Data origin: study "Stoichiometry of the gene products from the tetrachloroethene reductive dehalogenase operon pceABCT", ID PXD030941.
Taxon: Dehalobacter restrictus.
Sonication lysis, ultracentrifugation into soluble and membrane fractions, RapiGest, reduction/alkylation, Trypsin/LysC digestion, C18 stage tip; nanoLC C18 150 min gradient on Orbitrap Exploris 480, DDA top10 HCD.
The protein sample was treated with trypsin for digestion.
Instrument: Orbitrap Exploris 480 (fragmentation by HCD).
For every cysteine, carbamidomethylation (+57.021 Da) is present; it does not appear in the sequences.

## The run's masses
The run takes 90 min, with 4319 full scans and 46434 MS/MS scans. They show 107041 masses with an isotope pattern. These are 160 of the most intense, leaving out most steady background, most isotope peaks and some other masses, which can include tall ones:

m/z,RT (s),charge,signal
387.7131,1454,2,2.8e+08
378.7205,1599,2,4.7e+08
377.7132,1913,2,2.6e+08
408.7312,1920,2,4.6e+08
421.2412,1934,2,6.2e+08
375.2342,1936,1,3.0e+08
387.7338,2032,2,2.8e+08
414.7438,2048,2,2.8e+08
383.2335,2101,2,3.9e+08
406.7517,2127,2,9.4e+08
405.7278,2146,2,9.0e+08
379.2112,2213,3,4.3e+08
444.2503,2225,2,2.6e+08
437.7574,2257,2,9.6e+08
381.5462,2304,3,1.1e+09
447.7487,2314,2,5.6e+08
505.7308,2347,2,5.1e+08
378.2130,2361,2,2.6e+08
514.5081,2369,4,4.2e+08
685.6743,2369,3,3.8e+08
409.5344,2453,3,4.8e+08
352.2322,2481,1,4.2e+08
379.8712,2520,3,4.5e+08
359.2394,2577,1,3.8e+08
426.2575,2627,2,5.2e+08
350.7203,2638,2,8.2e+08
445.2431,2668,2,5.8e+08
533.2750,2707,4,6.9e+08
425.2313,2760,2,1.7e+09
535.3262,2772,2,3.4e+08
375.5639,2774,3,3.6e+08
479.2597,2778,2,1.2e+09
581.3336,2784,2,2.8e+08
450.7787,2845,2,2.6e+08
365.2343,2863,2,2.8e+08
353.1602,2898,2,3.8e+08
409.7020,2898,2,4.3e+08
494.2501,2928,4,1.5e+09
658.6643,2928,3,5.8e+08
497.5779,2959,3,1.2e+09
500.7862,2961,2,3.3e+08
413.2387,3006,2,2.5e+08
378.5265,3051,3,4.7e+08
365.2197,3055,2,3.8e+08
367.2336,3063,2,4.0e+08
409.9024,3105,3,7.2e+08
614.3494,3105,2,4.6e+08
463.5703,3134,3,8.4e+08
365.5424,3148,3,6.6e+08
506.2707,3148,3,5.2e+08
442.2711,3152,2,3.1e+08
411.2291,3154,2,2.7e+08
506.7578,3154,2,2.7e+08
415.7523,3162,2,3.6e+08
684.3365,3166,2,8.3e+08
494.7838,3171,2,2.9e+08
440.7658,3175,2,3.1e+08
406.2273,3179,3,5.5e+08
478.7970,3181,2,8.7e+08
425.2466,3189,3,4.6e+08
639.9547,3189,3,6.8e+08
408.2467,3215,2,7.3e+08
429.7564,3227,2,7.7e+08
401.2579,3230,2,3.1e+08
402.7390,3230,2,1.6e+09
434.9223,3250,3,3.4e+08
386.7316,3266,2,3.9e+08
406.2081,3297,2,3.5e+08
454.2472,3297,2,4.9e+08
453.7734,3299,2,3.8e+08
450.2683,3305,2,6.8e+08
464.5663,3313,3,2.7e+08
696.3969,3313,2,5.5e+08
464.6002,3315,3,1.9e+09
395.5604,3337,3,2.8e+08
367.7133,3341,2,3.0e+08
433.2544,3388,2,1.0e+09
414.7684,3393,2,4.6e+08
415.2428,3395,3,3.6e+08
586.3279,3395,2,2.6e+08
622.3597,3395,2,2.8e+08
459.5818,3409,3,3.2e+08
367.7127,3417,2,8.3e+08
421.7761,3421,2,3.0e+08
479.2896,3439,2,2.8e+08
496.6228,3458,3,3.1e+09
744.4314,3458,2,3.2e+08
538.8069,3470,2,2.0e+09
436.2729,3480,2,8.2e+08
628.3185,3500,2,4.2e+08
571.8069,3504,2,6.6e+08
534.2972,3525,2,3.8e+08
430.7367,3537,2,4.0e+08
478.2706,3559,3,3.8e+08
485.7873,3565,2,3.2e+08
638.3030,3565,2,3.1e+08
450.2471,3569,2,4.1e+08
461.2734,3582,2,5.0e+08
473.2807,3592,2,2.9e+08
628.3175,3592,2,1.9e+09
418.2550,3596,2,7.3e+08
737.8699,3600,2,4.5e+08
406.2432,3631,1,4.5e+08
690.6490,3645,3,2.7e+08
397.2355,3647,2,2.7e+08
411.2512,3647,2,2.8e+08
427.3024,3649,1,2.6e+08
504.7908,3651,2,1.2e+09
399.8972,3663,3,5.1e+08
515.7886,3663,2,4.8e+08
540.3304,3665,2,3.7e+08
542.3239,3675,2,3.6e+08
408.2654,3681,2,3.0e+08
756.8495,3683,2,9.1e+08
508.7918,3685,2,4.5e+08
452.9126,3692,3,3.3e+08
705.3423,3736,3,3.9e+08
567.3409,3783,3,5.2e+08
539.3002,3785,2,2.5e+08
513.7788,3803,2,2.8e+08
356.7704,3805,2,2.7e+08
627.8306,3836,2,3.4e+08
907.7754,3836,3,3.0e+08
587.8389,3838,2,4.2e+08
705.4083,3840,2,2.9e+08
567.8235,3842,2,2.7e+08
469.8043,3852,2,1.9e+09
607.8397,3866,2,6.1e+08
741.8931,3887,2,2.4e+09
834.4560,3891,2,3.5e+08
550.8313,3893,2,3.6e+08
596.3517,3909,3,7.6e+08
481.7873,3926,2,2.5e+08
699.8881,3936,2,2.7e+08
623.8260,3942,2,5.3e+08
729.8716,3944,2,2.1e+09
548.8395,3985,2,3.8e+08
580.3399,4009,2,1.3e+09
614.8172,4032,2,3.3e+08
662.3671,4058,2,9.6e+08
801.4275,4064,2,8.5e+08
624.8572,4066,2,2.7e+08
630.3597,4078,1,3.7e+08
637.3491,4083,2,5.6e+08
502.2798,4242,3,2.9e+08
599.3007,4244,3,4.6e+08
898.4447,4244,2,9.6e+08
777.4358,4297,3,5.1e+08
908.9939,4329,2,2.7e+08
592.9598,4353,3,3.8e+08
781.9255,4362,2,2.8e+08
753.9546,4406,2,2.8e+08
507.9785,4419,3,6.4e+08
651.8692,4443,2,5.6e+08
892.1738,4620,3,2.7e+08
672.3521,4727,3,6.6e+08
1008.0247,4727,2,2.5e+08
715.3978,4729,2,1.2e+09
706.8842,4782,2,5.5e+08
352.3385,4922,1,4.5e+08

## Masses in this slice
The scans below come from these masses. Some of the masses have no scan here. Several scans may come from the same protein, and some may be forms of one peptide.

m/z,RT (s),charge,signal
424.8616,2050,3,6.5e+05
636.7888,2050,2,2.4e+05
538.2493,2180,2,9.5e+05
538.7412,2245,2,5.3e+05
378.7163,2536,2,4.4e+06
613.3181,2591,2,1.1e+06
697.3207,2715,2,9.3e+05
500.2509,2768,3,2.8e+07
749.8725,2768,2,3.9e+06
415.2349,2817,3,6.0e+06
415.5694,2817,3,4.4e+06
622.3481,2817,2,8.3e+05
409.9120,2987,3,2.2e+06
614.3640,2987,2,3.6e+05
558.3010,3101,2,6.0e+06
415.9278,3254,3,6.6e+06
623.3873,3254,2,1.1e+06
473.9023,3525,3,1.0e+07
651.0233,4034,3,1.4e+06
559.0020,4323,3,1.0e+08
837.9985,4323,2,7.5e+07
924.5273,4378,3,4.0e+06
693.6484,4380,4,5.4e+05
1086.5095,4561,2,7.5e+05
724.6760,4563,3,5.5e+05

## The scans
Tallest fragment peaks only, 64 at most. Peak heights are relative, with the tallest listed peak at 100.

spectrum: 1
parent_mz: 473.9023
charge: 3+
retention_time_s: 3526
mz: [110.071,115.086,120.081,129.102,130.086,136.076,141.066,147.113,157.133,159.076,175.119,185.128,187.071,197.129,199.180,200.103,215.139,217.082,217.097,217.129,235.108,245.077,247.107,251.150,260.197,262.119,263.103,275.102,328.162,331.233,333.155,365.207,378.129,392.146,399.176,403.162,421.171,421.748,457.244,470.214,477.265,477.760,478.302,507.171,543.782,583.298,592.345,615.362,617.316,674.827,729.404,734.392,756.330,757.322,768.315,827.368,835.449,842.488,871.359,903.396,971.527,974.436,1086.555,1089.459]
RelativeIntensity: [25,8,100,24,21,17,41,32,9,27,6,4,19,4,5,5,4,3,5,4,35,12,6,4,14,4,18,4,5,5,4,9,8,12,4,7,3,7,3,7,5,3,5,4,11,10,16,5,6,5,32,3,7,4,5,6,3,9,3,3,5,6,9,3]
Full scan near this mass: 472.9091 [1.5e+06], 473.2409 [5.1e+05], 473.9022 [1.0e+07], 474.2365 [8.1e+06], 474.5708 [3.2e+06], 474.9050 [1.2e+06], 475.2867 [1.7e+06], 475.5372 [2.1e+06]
Marked peaks:
147.113	y1
260.197	y2
331.233	y3
478.302	y4
592.345	y5
729.404	y6
365.207	y6++
842.488	y7
421.748	y7++
971.527	y8
1086.555	y9
543.782	y9++
617.316	y10++
674.827	y11++
187.071	b2
1089.459	b9
129.102	y1-H2O
130.086	y1-NH3
477.265	y8-H2O++
477.760	y8-NH3++
159.076	a2
157.133	AL-CO internal
185.128	AL internal
217.082	DE-CO internal
235.108	DF-CO internal
245.077	DE internal
251.150	IH internal
262.119	NF internal
263.103	DF internal
333.155	NFA internal
378.129	DFD internal
392.146	FDE internal
399.176	HNF internal
470.214	HNFA internal
507.171	DFDE internal
110.071	Imm-H
120.081	Imm-F
Proposed peptide: ADFDEIHNFALK - 99%
From: Radical SAM protein (GQ588_09895, A0A857DI07)

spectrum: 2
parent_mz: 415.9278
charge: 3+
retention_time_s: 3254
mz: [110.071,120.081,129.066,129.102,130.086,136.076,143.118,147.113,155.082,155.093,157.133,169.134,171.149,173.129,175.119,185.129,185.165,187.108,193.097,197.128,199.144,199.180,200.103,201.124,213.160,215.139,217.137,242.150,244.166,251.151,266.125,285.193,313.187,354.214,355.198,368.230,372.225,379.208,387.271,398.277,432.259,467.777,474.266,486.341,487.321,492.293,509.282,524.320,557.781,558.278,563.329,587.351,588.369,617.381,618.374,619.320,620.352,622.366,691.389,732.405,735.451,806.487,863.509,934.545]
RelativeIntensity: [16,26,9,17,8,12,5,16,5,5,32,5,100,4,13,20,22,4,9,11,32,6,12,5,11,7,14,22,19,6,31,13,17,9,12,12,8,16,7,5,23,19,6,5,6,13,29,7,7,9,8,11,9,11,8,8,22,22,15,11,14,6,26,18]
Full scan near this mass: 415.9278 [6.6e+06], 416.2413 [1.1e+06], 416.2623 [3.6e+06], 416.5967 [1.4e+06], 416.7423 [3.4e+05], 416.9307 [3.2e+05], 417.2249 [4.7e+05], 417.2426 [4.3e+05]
Marked peaks:
147.113	y1
244.166	y2
372.225	y3
509.282	y4
622.366	y5
735.451	y6
368.230	y6++
806.487	y7
863.509	y8
432.259	y8++
934.545	y9
467.777	y9++
524.320	y10++
199.144	b2
129.102	y1-H2O
130.086	y1-NH3
354.214	y3-H2O
355.198	y3-NH3
171.149	a2
129.066	AG internal
157.133	LA-CO internal
185.129	LA internal
185.165	VL-CO internal
200.103	AGA internal
213.160	VL internal
242.150	LAG internal
251.151	IH internal
266.125	HQ internal
313.187	LAGA internal
379.208	IHQ internal
492.293	LIHQ internal
110.071	Imm-H
Proposed peptide: VVLAGALIHQPK - 99%
From: ATP-binding cassette domain-containing protein (GQ588_04485, A0A857DIA7)

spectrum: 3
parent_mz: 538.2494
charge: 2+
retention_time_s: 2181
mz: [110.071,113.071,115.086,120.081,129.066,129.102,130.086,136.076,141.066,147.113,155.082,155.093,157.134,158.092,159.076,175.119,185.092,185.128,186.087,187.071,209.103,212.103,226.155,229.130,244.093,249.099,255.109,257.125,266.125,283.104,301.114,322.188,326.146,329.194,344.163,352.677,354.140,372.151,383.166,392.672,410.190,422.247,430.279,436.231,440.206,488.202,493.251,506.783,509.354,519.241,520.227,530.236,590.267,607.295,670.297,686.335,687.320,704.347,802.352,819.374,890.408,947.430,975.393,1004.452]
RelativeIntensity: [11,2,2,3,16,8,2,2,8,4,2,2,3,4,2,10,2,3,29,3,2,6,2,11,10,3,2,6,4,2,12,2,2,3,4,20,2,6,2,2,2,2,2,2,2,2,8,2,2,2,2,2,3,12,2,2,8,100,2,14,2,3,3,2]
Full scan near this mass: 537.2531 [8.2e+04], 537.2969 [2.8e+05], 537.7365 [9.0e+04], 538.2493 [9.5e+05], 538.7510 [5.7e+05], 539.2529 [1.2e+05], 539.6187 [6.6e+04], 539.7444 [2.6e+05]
Marked peaks:
175.119	y1
322.188	y2
436.231	y3
493.251	y4
607.295	y5
704.347	y6
352.677	y6++
819.374	y7
410.190	y7++
890.408	y8
947.430	y9
1004.452	y10
129.066	b2
186.087	b3
257.125	b4
372.151	b5
590.267	y5-NH3
687.320	y6-NH3
344.163	y6-NH3++
802.352	y7-NH3
354.140	b5-H2O
158.092	a3
229.130	a4
159.076	AD-CO internal
187.071	AD internal
212.103	PN internal
244.093	GAD internal
301.114	GGAD internal
383.166	PNGN internal
530.236	PNGNF internal
120.081	Imm-F
Proposed peptide: AGGADPNGNFR - 99%
From: Probable transcriptional regulatory protein GQ588_09005 (GQ588_09005, A0A857DJT9)

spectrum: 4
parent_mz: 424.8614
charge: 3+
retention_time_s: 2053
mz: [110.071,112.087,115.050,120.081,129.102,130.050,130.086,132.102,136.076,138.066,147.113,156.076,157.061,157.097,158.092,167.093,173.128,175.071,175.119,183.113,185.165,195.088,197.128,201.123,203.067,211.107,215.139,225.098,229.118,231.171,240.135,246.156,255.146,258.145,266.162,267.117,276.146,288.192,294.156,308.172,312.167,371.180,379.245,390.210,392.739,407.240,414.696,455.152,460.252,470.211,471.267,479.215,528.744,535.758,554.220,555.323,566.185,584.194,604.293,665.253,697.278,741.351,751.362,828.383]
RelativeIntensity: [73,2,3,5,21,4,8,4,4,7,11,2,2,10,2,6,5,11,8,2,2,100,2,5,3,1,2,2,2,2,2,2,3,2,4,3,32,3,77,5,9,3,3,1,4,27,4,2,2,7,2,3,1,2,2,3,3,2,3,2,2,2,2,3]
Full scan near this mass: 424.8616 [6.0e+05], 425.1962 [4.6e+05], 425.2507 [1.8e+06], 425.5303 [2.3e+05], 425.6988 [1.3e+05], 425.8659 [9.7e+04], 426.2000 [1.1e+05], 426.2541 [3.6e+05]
Marked peaks:
147.113	y1
604.293	y5
741.351	y6
371.180	y6++
828.383	y7
414.696	y7++
479.215	y8++
535.758	y9++
203.067	b2
129.102	y1-H2O
130.086	y1-NH3
258.145	y2-NH3
470.211	y8-H2O++
175.071	a2
455.152	SHDD internal
110.071	Imm-H
Proposed peptide: DSLESHDDVQK - 90%
From: Probable transcriptional regulatory protein GQ588_09005 (GQ588_09005, A0A857DJT9)

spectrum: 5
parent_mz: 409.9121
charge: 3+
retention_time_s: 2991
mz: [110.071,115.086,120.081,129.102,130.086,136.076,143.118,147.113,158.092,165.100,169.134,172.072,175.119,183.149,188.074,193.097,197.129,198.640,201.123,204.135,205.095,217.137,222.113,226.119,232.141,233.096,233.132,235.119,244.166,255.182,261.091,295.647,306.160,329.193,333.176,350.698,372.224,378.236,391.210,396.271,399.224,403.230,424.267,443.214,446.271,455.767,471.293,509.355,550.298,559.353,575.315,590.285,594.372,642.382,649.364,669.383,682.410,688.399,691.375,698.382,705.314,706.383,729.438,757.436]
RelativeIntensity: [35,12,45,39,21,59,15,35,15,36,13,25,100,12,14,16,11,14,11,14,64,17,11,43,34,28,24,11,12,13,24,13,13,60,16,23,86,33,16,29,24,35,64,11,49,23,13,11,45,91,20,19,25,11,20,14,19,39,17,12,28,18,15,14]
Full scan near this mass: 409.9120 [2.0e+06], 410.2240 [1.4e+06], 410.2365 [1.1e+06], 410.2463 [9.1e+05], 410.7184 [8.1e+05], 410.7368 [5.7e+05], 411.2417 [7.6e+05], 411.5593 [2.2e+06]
Marked peaks:
147.113	y1
372.224	y3
471.293	y4
691.375	y6
424.267	b4
594.372	b6
757.436	b7
129.102	y1-H2O
130.086	y1-NH3
396.271	a4
729.438	a7
136.076	Imm-Y
Proposed peptide: GRPLIGYVPQK - 99%
From: ATP-binding cassette domain-containing protein (GQ588_05210, A0A857DIQ8)

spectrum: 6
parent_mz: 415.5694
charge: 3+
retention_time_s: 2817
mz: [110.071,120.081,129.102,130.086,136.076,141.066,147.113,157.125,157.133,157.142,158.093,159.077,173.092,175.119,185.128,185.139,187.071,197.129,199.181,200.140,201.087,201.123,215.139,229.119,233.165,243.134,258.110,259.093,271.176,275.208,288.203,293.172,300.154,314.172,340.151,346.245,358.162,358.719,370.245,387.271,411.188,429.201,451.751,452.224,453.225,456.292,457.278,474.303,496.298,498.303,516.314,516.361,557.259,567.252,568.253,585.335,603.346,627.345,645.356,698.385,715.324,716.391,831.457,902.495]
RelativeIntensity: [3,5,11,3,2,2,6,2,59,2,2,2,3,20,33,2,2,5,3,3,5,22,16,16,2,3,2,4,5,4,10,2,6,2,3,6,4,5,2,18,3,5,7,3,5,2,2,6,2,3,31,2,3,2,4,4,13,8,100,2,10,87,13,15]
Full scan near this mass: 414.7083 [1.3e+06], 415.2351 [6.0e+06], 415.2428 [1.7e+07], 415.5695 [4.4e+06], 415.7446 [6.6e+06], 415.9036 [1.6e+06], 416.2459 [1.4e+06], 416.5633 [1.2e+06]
Marked peaks:
147.113	y1
275.208	y2
346.245	y3
474.303	y4
603.346	y5
358.719	y6++
831.457	y7
902.495	y8
451.751	y8++
229.119	b2
129.102	y1-H2O
130.086	y1-NH3
456.292	y4-H2O
457.278	y4-NH3
585.335	y5-H2O
293.172	y5-H2O++
201.123	a2
Proposed peptide: VEIADIEQAKK with an M+1 precursor - 99%
From: Probable transcriptional regulatory protein GQ588_09005 (GQ588_09005, A0A857DJT9)

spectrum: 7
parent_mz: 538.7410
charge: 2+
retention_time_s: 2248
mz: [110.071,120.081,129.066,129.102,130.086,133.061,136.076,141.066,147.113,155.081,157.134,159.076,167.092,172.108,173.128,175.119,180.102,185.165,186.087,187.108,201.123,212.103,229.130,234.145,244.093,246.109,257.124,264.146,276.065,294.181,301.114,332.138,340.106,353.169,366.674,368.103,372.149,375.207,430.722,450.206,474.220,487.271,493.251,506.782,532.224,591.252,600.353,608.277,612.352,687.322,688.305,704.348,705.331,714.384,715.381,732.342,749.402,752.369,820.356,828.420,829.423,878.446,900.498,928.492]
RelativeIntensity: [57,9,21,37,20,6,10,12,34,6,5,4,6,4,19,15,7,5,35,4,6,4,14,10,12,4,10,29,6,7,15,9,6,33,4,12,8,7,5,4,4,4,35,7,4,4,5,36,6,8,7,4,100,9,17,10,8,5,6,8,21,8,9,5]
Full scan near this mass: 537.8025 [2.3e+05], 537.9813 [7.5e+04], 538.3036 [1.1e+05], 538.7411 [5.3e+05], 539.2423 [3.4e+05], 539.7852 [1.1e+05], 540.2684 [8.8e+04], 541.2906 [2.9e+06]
Against scan 3, this peptide measures about 0.98 Da heavier. Recurring here: scan 3's b2, b3, b4, b5, y1 and y4. Moved by the same mass, divided by the ion's charge: scan 3's y5 to 608.277, y6 to 705.331, y6++ to 353.169, y7 to 820.356.
Marked peaks:
175.119	y1
493.251	y4
608.277	y5
705.331	y6
353.169	y6++
820.356	y7
129.066	b2
186.087	b3
257.124	b4
372.149	b5
591.252	y5-NH3
688.305	y6-NH3
229.130	a4
244.093	GAD internal
301.114	GGAD internal
120.081	Imm-F
Proposed peptide: AGGADPN[+0.9840]GNFR - 98%
From: Probable transcriptional regulatory protein GQ588_09005 (GQ588_09005, A0A857DJT9)

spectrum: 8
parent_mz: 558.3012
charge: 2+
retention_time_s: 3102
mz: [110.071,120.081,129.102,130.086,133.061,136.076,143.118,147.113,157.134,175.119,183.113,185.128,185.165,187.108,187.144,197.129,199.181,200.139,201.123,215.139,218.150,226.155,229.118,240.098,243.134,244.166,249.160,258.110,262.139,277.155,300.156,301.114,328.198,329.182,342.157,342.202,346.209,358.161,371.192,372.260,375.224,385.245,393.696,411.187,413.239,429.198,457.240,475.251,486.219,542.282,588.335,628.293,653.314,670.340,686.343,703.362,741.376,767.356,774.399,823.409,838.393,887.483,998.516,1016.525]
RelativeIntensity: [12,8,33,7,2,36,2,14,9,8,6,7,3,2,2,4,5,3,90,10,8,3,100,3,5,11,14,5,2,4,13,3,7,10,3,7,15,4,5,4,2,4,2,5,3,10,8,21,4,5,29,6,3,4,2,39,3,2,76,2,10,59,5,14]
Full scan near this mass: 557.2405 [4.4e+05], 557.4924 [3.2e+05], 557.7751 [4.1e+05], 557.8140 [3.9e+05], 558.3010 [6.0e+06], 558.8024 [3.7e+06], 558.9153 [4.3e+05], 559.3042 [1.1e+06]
Marked peaks:
147.113	y1
218.150	y2
346.209	y3
475.251	y4
588.335	y5
703.362	y6
774.399	y7
887.483	y8
1016.525	y9
229.118	b2
342.202	b3
413.239	b4
129.102	y1-H2O
130.086	y1-NH3
200.139	y2-H2O
328.198	y3-H2O
329.182	y3-NH3
457.240	y4-H2O
998.516	y9-H2O
201.123	a2
385.245	a4
157.134	IA-CO internal
185.128	IA internal
215.139	EI-CO internal
240.098	EQ-H2O internal
243.134	EI internal
258.110	EQ internal
300.156	IAD internal
358.161	DIE internal
371.192	IEQ internal
429.198	EIAD internal
486.219	DIEQ internal
Proposed peptide: VEIADIEQAK - 99%
From: Probable transcriptional regulatory protein GQ588_09005 (GQ588_09005, A0A857DJT9)
Apparently also in the isolation window: YLANDYLDK, charge 2, m/z 557.77; its peaks: y2 262.139, b2 277.155, y3 375.224, y5 653.314, y6 767.356, y7 838.393

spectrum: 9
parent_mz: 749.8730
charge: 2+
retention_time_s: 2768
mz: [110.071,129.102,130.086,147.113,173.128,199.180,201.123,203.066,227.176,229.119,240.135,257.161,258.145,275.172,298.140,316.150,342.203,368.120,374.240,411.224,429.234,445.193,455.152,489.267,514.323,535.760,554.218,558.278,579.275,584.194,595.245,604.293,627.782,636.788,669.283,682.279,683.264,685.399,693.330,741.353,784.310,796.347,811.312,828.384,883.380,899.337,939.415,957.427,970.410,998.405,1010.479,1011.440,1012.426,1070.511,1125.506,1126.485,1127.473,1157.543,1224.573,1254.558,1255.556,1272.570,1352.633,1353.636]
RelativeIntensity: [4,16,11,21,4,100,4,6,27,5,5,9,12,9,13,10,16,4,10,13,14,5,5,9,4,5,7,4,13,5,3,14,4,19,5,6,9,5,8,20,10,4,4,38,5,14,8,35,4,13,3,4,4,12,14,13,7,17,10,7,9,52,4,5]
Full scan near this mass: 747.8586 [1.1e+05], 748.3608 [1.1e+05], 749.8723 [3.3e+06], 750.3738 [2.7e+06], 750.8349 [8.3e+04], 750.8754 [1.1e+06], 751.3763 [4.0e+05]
Relative to scan 4, the neutral mass is about 226.17 Da heavier. Shared peaks include that scan's y1, y5, y6, y7 and y9++. Moved by the same mass: that scan's b2 to 429.234 (b4 here).
Marked peaks:
147.113	y1
275.172	y2
374.240	y3
489.267	y4
604.293	y5
741.353	y6
828.384	y7
957.427	y8
1070.511	y9
535.760	y9++
1157.543	y10
579.275	y10++
1272.570	y11
636.788	y11++
693.330	y12++
227.176	b2
342.203	b3
429.234	b4
1010.479	b9
1125.506	b10
1224.573	b11
1352.633	b12
129.102	y1-H2O
130.086	y1-NH3
257.161	y2-H2O
258.145	y2-NH3
939.415	y8-H2O
1254.558	y11-H2O
627.782	y11-H2O++
411.224	b4-H2O
199.180	a2
173.128	SL-CO internal
201.123	SL internal
203.066	DS internal
229.119	ID internal
298.140	IDS-H2O internal
316.150	IDS internal
368.120	HDD internal
445.193	DSLE internal
455.152	SHDD internal
110.071	Imm-H
1255.556	y11-H2O isotope
1353.636	b12 isotope
Proposed peptide: LIDSLESHDDVQK - 99%
From: Probable transcriptional regulatory protein GQ588_09005 (GQ588_09005, A0A857DJT9)

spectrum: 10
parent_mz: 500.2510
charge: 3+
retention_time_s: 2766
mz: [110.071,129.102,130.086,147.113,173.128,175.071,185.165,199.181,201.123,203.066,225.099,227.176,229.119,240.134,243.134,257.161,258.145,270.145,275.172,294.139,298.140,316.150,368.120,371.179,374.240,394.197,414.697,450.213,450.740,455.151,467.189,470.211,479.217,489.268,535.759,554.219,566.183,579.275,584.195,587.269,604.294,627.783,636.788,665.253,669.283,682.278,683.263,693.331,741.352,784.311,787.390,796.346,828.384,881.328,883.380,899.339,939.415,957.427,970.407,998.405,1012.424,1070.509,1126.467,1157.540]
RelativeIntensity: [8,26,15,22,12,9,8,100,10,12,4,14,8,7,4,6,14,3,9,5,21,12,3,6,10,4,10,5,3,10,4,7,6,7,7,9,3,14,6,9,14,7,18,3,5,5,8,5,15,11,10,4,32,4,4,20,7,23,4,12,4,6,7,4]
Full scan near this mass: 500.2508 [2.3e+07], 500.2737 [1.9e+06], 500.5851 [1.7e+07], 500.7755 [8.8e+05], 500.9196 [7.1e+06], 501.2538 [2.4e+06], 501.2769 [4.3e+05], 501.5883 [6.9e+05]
The same neutral mass as scan 9, in a different charge state and at about the same time. Shared peaks include that scan's y7, y8, y9, y9++, y10, y10++, y11++ and y12++.
Marked peaks:
147.113	y1
275.172	y2
374.240	y3
489.268	y4
604.294	y5
741.352	y6
371.179	y6++
828.384	y7
414.697	y7++
957.427	y8
479.217	y8++
1070.509	y9
535.759	y9++
1157.540	y10
579.275	y10++
636.788	y11++
693.331	y12++
227.176	b2
129.102	y1-H2O
130.086	y1-NH3
257.161	y2-H2O
258.145	y2-NH3
587.269	y5-NH3
294.139	y5-NH3++
939.415	y8-H2O
470.211	y8-H2O++
627.783	y11-H2O++
199.181	a2
173.128	SL-CO internal
175.071	DS-CO internal
201.123	SL internal
203.066	DS internal
225.099	SH internal
229.119	ID internal
243.134	LE internal
298.140	IDS-H2O internal
316.150	IDS internal
368.120	HDD internal
455.151	SHDD internal
467.189	HDDV internal
110.071	Imm-H
Proposed peptide: LIDSLESHDDVQK - 99%
From: Probable transcriptional regulatory protein GQ588_09005 (GQ588_09005, A0A857DJT9)

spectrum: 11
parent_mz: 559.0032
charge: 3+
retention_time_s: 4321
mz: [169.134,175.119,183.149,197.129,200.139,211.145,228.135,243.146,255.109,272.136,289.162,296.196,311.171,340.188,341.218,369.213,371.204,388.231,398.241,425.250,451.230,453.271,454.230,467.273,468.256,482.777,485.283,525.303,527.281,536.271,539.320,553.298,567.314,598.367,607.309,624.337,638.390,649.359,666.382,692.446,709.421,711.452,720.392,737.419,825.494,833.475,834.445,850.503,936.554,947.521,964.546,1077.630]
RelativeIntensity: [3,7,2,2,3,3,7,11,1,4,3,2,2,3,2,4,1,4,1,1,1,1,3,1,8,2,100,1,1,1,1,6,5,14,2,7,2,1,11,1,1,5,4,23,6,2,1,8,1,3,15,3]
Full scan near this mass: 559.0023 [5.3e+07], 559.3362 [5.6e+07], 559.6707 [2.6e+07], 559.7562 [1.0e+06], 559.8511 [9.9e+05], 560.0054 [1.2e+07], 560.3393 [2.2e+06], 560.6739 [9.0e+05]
Marked peaks:
175.119	y1
289.162	y2
388.231	y3
485.283	y4
243.146	y4++
598.367	y5
711.452	y6
825.494	y7
211.145	b2
453.271	b4
567.314	b5
666.382	b6
737.419	b7
850.503	b8
964.546	b9
1077.630	b10
272.136	y2-NH3
371.204	y3-NH3
467.273	y4-H2O
468.256	y4-NH3
649.359	b6-NH3
720.392	b7-NH3
833.475	b8-NH3
947.521	b9-NH3
183.149	a2
539.320	a5
638.390	a6
709.421	a7
936.554	a9
169.134	PV-CO internal
197.129	PV internal
200.139	IN-CO internal
228.135	IN internal
311.171	PVN internal
340.188	PIE internal
341.218	INL internal
398.241	NVAI internal
454.230	PIEN internal
553.298	PIENV internal
624.337	PIENVA internal
Proposed peptide: IPIENVAINLIPVNR - 98%
From: Probable transcriptional regulatory protein GQ588_09005 (GQ588_09005, A0A857DJT9)

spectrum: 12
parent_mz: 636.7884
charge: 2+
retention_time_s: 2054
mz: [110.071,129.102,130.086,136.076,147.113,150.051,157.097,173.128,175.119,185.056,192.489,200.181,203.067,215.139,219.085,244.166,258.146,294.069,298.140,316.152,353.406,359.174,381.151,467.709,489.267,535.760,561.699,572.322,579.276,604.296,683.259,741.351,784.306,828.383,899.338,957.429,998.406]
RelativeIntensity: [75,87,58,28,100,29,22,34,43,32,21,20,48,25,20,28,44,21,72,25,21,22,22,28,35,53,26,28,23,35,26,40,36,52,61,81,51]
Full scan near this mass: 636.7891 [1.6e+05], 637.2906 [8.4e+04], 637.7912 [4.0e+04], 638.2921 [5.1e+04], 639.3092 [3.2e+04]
Same neutral mass as scan 4, at another charge and at about the same time. Shared peaks include that scan's b2, y1, y5, y6, y7 and y9++.
Marked peaks:
147.113	y1
489.267	y4
604.296	y5
741.351	y6
828.383	y7
957.429	y8
535.760	y9++
579.276	y10++
203.067	b2
316.152	b3
784.306	b7
899.338	b8
998.406	b9
129.102	y1-H2O
130.086	y1-NH3
258.146	y2-NH3
185.056	b2-H2O
298.140	b3-H2O
110.071	Imm-H
Proposed peptide: DSLESHDDVQK - 99%
From: Probable transcriptional regulatory protein GQ588_09005 (GQ588_09005, A0A857DJT9)

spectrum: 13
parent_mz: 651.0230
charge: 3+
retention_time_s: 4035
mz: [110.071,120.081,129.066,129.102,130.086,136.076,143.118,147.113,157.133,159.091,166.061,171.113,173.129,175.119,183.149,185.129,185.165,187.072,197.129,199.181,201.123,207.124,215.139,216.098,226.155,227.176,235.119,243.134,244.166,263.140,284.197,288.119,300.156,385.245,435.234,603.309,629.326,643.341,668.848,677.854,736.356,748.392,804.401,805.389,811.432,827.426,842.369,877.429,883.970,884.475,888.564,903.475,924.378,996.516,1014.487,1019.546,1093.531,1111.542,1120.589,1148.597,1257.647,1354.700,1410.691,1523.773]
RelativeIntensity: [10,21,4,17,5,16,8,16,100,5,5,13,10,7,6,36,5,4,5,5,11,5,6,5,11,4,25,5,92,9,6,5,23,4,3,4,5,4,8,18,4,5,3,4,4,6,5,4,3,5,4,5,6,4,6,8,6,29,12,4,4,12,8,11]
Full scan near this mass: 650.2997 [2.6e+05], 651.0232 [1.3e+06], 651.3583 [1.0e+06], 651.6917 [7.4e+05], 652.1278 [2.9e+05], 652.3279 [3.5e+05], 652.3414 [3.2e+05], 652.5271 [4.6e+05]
Marked peaks:
147.113	y1
244.166	y2
748.392	y6
1019.546	y9
1120.589	y10
1257.647	y11
629.326	y11++
1354.700	y12
677.854	y12++
827.426	y15++
883.970	y16++
185.129	b2
129.102	y1-H2O
130.086	y1-NH3
226.155	y2-H2O
668.848	y12-H2O++
157.133	a2
143.118	LG-CO internal
171.113	LG internal
187.072	GE internal
197.129	TI-H2O internal
199.181	IL-CO internal
207.124	PH-CO internal
215.139	TI internal
227.176	IL internal
235.119	PH internal
243.134	EI internal
284.197	ILG internal
300.156	LGE internal
110.071	Imm-H
120.081	Imm-F
884.475	y16++ isotope
Proposed peptide: AILGEIPHTGTIEFLDPK - 99%
From: ATP-binding cassette domain-containing protein (GQ588_05210, A0A857DIQ8)

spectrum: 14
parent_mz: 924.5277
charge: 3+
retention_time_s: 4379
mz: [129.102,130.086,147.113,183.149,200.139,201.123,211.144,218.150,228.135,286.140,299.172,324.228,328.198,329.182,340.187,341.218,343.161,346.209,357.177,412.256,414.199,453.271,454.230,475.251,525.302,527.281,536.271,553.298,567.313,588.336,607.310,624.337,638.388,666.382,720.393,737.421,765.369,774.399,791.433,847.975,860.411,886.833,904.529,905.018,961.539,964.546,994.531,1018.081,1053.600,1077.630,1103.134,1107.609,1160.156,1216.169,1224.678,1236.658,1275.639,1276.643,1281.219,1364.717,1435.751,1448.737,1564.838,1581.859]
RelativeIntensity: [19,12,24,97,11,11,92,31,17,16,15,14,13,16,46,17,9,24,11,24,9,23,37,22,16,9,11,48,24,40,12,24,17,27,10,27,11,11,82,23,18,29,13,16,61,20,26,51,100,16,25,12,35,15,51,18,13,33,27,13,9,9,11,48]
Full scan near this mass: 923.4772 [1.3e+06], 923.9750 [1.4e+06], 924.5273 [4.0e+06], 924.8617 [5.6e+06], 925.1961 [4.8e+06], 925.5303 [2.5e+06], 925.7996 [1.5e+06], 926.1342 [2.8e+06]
Against scan 11, this peptide measures about 1096.57 Da heavier. Recurring here: scan 11's b2, b4, b5, b6, b7, b9 and b10. Moved by the same mass, divided by the ion's charge: that scan's y4 to 1581.859 (y14 here), y4++ to 791.433 (y14++ here).
Marked peaks:
147.113	y1
218.150	y2
346.209	y3
475.251	y4
588.336	y5
774.399	y7
1581.859	y14
791.433	y14++
847.975	y15++
961.539	y17++
1018.081	y18++
1053.600	y19++
1103.134	y20++
1160.156	y21++
1224.678	y22++
1281.219	y23++
886.833	y24+++
211.144	b2
324.228	b3
453.271	b4
567.313	b5
666.382	b6
737.421	b7
964.546	b9
1077.630	b10
129.102	y1-H2O
130.086	y1-NH3
200.139	y2-H2O
201.123	y2-NH3
328.198	y3-H2O
329.182	y3-NH3
1564.838	y14-NH3
1216.169	y22-NH3++
720.393	b7-NH3
183.149	a2
638.388	a6
228.135	IN internal
299.172	AIN internal
340.187	PIE internal
341.218	INL internal
343.161	ENV internal
357.177	IEN internal
412.256	AINL internal
414.199	ENVA internal
454.230	PIEN internal
553.298	PIENV internal
624.337	PIENVA internal
Proposed peptide: IPIENVAINLIPVNRVEIADIEQAK - 99%
From: Probable transcriptional regulatory protein GQ588_09005 (GQ588_09005, A0A857DJT9)

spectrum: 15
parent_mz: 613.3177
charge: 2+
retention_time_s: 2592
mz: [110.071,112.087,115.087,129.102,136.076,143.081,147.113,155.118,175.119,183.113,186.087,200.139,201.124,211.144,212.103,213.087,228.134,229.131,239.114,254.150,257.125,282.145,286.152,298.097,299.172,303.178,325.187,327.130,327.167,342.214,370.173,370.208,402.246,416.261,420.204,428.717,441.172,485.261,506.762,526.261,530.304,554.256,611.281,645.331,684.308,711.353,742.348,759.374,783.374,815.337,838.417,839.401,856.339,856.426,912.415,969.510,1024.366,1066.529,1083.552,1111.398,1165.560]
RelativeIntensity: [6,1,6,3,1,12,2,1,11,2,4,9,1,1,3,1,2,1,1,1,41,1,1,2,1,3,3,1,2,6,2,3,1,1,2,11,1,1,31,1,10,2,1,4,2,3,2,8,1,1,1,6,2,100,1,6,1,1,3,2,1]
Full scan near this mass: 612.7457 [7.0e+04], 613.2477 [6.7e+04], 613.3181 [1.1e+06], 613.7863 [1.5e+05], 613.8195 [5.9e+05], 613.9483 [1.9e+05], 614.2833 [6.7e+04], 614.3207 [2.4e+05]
Marked peaks:
175.119	y1
303.178	y2
416.261	y3
530.304	y4
645.331	y5
759.374	y6
856.426	y7
428.717	y7++
969.510	y8
485.261	y8++
1083.552	y9
143.081	b2
257.125	b3
370.208	b4
286.152	y2-NH3
742.348	y6-NH3
838.417	y7-H2O
839.401	y7-NH3
420.204	y7-NH3++
1066.529	y9-NH3
239.114	b3-H2O
115.087	a2
229.131	a3
342.214	a4
186.087	AN internal
200.139	NL-CO internal
211.144	LP internal
212.103	PN internal
228.134	NL internal
299.172	ANL internal
325.187	NLP internal
327.130	PND internal
441.172	PNDN internal
554.256	PNDNI internal
112.087	Imm-R-NH3
Proposed peptide: AANLPNDNIQR - 99%
From: Probable transcriptional regulatory protein GQ588_09005 (GQ588_09005, A0A857DJT9)
Apparently also in the isolation window: CHTTISDIEVEHNER, charge 3, m/z 613.95; its peaks: b2 298.097, y5 684.308, y6 783.374, b7 815.337, y7 912.415

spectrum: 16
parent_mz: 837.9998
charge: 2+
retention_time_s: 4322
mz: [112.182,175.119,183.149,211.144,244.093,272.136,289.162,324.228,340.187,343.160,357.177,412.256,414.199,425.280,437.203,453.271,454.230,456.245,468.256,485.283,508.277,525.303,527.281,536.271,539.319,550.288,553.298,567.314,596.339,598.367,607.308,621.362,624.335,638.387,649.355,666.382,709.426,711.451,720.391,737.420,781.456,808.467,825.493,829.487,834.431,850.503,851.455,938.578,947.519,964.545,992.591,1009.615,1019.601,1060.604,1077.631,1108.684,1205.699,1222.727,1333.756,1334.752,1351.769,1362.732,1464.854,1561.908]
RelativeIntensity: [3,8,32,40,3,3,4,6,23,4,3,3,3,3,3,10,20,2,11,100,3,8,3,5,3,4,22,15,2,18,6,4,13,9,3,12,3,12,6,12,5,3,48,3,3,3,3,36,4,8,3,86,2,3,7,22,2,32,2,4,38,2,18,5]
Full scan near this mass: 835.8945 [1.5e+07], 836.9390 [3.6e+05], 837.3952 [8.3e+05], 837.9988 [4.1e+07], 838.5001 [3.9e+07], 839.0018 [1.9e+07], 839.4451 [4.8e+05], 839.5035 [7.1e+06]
Same neutral mass as scan 11, at another charge and at about the same time. Shared peaks include scan 11's b9, b10, y1, y2, y4, y5, y6 and y7.
Marked peaks:
175.119	y1
289.162	y2
485.283	y4
598.367	y5
711.451	y6
825.493	y7
938.578	y8
1009.615	y9
1108.684	y10
1222.727	y11
1351.769	y12
1464.854	y13
1561.908	y14
781.456	y14++
211.144	b2
324.228	b3
453.271	b4
567.314	b5
666.382	b6
737.420	b7
850.503	b8
964.545	b9
1077.631	b10
272.136	y2-NH3
468.256	y4-NH3
808.467	y7-NH3
992.591	y9-NH3
1205.699	y11-NH3
1333.756	y12-H2O
1334.752	y12-NH3
550.288	b5-NH3
649.355	b6-NH3
720.391	b7-NH3
947.519	b9-NH3
1060.604	b10-NH3
183.149	a2
539.319	a5
638.387	a6
709.426	a7
829.487	p-NH3++
244.093	EN internal
340.187	PIE internal
343.160	ENV internal
357.177	IEN internal
412.256	AINL internal
414.199	ENVA internal
454.230	PIEN internal
456.245	IENV internal
553.298	PIENV internal
624.335	PIENVA internal
Proposed peptide: IPIENVAINLIPVNR - 99%
From: Probable transcriptional regulatory protein GQ588_09005 (GQ588_09005, A0A857DJT9)

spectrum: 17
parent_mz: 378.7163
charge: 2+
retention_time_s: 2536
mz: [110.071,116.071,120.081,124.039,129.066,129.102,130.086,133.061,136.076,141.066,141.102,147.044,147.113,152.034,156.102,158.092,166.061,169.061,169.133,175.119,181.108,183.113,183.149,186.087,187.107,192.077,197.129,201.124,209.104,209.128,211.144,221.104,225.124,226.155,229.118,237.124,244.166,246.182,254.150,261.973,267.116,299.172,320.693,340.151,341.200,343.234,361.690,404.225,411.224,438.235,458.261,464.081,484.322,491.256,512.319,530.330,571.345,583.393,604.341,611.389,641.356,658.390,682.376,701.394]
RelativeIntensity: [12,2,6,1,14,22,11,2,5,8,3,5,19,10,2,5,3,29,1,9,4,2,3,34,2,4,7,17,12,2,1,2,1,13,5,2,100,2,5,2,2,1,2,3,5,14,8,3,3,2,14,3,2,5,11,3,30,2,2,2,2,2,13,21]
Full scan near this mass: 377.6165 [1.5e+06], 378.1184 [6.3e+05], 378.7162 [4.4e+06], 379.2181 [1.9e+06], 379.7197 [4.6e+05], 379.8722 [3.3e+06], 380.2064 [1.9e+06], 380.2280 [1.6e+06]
Marked peaks:
147.113	y1
244.166	y2
343.234	y3
458.261	y4
571.345	y5
186.087	b2
299.172	b3
129.102	y1-H2O
130.086	y1-NH3
226.155	y2-H2O
682.376	y6-NH3
341.200	y6-H2O++
169.061	b2-NH3
158.092	a2
169.133	VP-CO internal
197.129	VP internal
201.124	LD-CO internal
229.118	LD internal
Proposed peptide: GQLDVPK - 85%
From: Probable transcriptional regulatory protein GQ588_09005 (GQ588_09005, A0A857DJT9)

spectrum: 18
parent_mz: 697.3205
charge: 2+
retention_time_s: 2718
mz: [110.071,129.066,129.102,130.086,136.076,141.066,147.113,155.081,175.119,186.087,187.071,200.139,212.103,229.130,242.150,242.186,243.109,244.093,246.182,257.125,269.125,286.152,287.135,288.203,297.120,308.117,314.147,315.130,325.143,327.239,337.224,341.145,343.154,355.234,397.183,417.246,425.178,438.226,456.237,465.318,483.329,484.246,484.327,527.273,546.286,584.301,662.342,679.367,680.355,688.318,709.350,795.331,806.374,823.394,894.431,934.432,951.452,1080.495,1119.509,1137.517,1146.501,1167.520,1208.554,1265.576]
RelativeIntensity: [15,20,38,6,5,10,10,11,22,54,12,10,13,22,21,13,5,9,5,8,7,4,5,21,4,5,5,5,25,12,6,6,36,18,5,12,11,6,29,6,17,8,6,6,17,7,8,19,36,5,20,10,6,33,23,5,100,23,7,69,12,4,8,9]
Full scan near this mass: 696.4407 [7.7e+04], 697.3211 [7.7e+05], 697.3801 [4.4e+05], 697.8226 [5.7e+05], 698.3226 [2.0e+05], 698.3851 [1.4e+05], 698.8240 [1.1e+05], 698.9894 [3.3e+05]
Marked peaks:
175.119	y1
288.203	y2
417.246	y3
546.286	y4
709.350	y5
823.394	y6
894.431	y7
951.452	y8
1080.495	y9
1137.517	y10
1208.554	y11
1265.576	y12
129.066	b2
186.087	b3
257.125	b4
314.147	b5
806.374	y6-NH3
934.432	y8-NH3
1119.509	y10-H2O
425.178	b6-H2O
229.130	a4
286.152	a5
688.318	p-H2O++
187.071	GE internal
243.109	GAN internal
244.093	GEG internal
315.130	GAGE internal
136.076	Imm-Y
Proposed peptide: GAGAGEGANYEELR - 99%
From: Probable transcriptional regulatory protein GQ588_09005 (GQ588_09005, A0A857DJT9)

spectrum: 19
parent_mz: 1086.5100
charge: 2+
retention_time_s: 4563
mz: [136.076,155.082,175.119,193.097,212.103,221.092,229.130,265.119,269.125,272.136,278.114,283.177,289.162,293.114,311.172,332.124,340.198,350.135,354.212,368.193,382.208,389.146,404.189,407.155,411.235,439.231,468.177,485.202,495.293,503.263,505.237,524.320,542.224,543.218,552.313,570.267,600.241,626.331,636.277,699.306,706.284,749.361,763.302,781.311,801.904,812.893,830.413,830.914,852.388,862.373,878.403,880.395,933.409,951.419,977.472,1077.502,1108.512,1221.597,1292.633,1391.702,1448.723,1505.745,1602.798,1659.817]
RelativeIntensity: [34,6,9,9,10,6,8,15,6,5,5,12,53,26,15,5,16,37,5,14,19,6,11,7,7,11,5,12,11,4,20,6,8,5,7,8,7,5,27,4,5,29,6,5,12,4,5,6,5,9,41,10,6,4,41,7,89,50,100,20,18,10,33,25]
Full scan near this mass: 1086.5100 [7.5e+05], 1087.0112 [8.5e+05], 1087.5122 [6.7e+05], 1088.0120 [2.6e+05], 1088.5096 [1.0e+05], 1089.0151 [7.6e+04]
Marked peaks:
175.119	y1
289.162	y2
404.189	y3
505.237	y4
636.277	y5
749.361	y6
878.403	y7
977.472	y8
1108.512	y9
1221.597	y10
1292.633	y11
1391.702	y12
1448.723	y13
1505.745	y14
1602.798	y15
801.904	y15++
1659.817	y16
830.413	y16++
293.114	b2
350.135	b3
781.311	b8
951.419	b10
272.136	y2-NH3
332.124	b3-H2O
706.284	b7-H2O
763.302	b8-H2O
862.373	b9-H2O
933.409	b10-H2O
265.119	a2
1077.502	p-H2O++
155.082	GP internal
193.097	GY-CO internal
212.103	GPG internal
221.092	GY internal
269.125	GPGG internal
278.114	GYG internal
311.172	PGGV internal
382.208	PGGVA internal
407.155	EGYG internal
495.293	PGGVAI internal
136.076	Imm-Y
830.914	y16++ isotope
Proposed peptide: YEGYGPGGVAIMVELMTDNR - 99%
From: Probable transcriptional regulatory protein GQ588_09005 (GQ588_09005, A0A857DJT9)

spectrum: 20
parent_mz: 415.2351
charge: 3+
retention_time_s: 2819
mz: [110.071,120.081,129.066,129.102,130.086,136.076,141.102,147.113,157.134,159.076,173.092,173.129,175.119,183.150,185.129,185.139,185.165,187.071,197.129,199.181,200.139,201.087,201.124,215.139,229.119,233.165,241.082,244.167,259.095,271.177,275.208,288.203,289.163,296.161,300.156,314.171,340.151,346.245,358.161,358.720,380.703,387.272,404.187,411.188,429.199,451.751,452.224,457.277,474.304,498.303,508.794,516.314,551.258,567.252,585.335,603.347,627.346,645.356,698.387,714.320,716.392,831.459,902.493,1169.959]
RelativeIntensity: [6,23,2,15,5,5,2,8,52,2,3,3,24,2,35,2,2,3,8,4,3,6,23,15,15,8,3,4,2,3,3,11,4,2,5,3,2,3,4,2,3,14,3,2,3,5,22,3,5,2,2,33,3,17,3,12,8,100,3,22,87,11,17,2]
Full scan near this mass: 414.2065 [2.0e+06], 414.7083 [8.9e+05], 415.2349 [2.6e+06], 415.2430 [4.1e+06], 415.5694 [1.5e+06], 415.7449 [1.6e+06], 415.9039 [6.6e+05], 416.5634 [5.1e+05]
Compared with scan 8, this peptide measures about 128.10 Da heavier. The peaks in common include scan 8's b2 and y1. Moved by the same mass: that scan's y2 to 346.245 (y3 here), y3 to 474.304 (y4 here), y4 to 603.347 (y5 here), y6 to 831.459 (y7 here), y7 to 902.493 (y8 here).
Marked peaks:
147.113	y1
275.208	y2
346.245	y3
474.304	y4
603.347	y5
358.720	y6++
831.459	y7
902.493	y8
451.751	y8++
229.119	b2
129.102	y1-H2O
130.086	y1-NH3
457.277	y4-NH3
585.335	y5-H2O
201.124	a2
Proposed peptide: VEIADIEQAKK - 99%
From: Probable transcriptional regulatory protein GQ588_09005 (GQ588_09005, A0A857DJT9)

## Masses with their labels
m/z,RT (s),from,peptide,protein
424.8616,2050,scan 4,DSLESHDDVQK,Probable transcriptional regulatory protein GQ588_09005 (A0A857DJT9)
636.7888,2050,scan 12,DSLESHDDVQK,Probable transcriptional regulatory protein GQ588_09005 (A0A857DJT9)
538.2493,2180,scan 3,AGGADPNGNFR,Probable transcriptional regulatory protein GQ588_09005 (A0A857DJT9)
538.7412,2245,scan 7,AGGADPN[+0.9840]GNFR,Probable transcriptional regulatory protein GQ588_09005 (A0A857DJT9)
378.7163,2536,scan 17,GQLDVPK,Probable transcriptional regulatory protein GQ588_09005 (A0A857DJT9)
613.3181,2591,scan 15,AANLPNDNIQR,Probable transcriptional regulatory protein GQ588_09005 (A0A857DJT9)
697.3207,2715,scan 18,GAGAGEGANYEELR,Probable transcriptional regulatory protein GQ588_09005 (A0A857DJT9)
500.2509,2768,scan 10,LIDSLESHDDVQK,Probable transcriptional regulatory protein GQ588_09005 (A0A857DJT9)
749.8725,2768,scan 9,LIDSLESHDDVQK,Probable transcriptional regulatory protein GQ588_09005 (A0A857DJT9)
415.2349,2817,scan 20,VEIADIEQAKK,Probable transcriptional regulatory protein GQ588_09005 (A0A857DJT9)
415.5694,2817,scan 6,VEIADIEQAKK with an M+1 precursor,Probable transcriptional regulatory protein GQ588_09005 (A0A857DJT9)
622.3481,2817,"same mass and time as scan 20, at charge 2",VEIADIEQAKK,Probable transcriptional regulatory protein GQ588_09005 (A0A857DJT9)
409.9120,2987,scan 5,GRPLIGYVPQK,ATP-binding cassette domain-containing protein (A0A857DIQ8)
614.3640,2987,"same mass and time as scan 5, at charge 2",GRPLIGYVPQK,ATP-binding cassette domain-containing protein (A0A857DIQ8)
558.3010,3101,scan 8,VEIADIEQAK,Probable transcriptional regulatory protein GQ588_09005 (A0A857DJT9)
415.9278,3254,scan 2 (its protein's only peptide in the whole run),VVLAGALIHQPK,ATP-binding cassette domain-containing protein (A0A857DIA7) (rests on one peptide)
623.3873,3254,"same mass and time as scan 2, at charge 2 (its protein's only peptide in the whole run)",VVLAGALIHQPK,ATP-binding cassette domain-containing protein (A0A857DIA7) (rests on one peptide)
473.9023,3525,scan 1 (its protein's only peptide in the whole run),ADFDEIHNFALK,Radical SAM protein (A0A857DI07) (rests on one peptide)
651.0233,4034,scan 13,AILGEIPHTGTIEFLDPK,ATP-binding cassette domain-containing protein (A0A857DIQ8)
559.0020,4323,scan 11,IPIENVAINLIPVNR,Probable transcriptional regulatory protein GQ588_09005 (A0A857DJT9)
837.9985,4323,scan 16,IPIENVAINLIPVNR,Probable transcriptional regulatory protein GQ588_09005 (A0A857DJT9)
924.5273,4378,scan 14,IPIENVAINLIPVNRVEIADIEQAK,Probable transcriptional regulatory protein GQ588_09005 (A0A857DJT9)
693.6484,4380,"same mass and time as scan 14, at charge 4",IPIENVAINLIPVNRVEIADIEQAK,Probable transcriptional regulatory protein GQ588_09005 (A0A857DJT9)
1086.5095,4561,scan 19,YEGYGPGGVAIMVELMTDNR,Probable transcriptional regulatory protein GQ588_09005 (A0A857DJT9)
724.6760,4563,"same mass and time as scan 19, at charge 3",YEGYGPGGVAIMVELMTDNR,Probable transcriptional regulatory protein GQ588_09005 (A0A857DJT9)

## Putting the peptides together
- Scans 3, 4, 6, 7, 8, 9, 10, 11, 12, 14, 15, 16, 17, 18, 19 and 20: 11 peptides of Probable transcriptional regulatory protein GQ588_09005 (GQ588_09005, A0A857DJT9). These scans cover residues 38-48, 58-68, 73-106, 138-144, 194-219 and 223-235 of its 251 residues.
- Scans 5 and 13: 2 peptides of ATP-binding cassette domain-containing protein (GQ588_05210, A0A857DIQ8). These scans cover residues 65-82 and 87-97 of its 275 residues.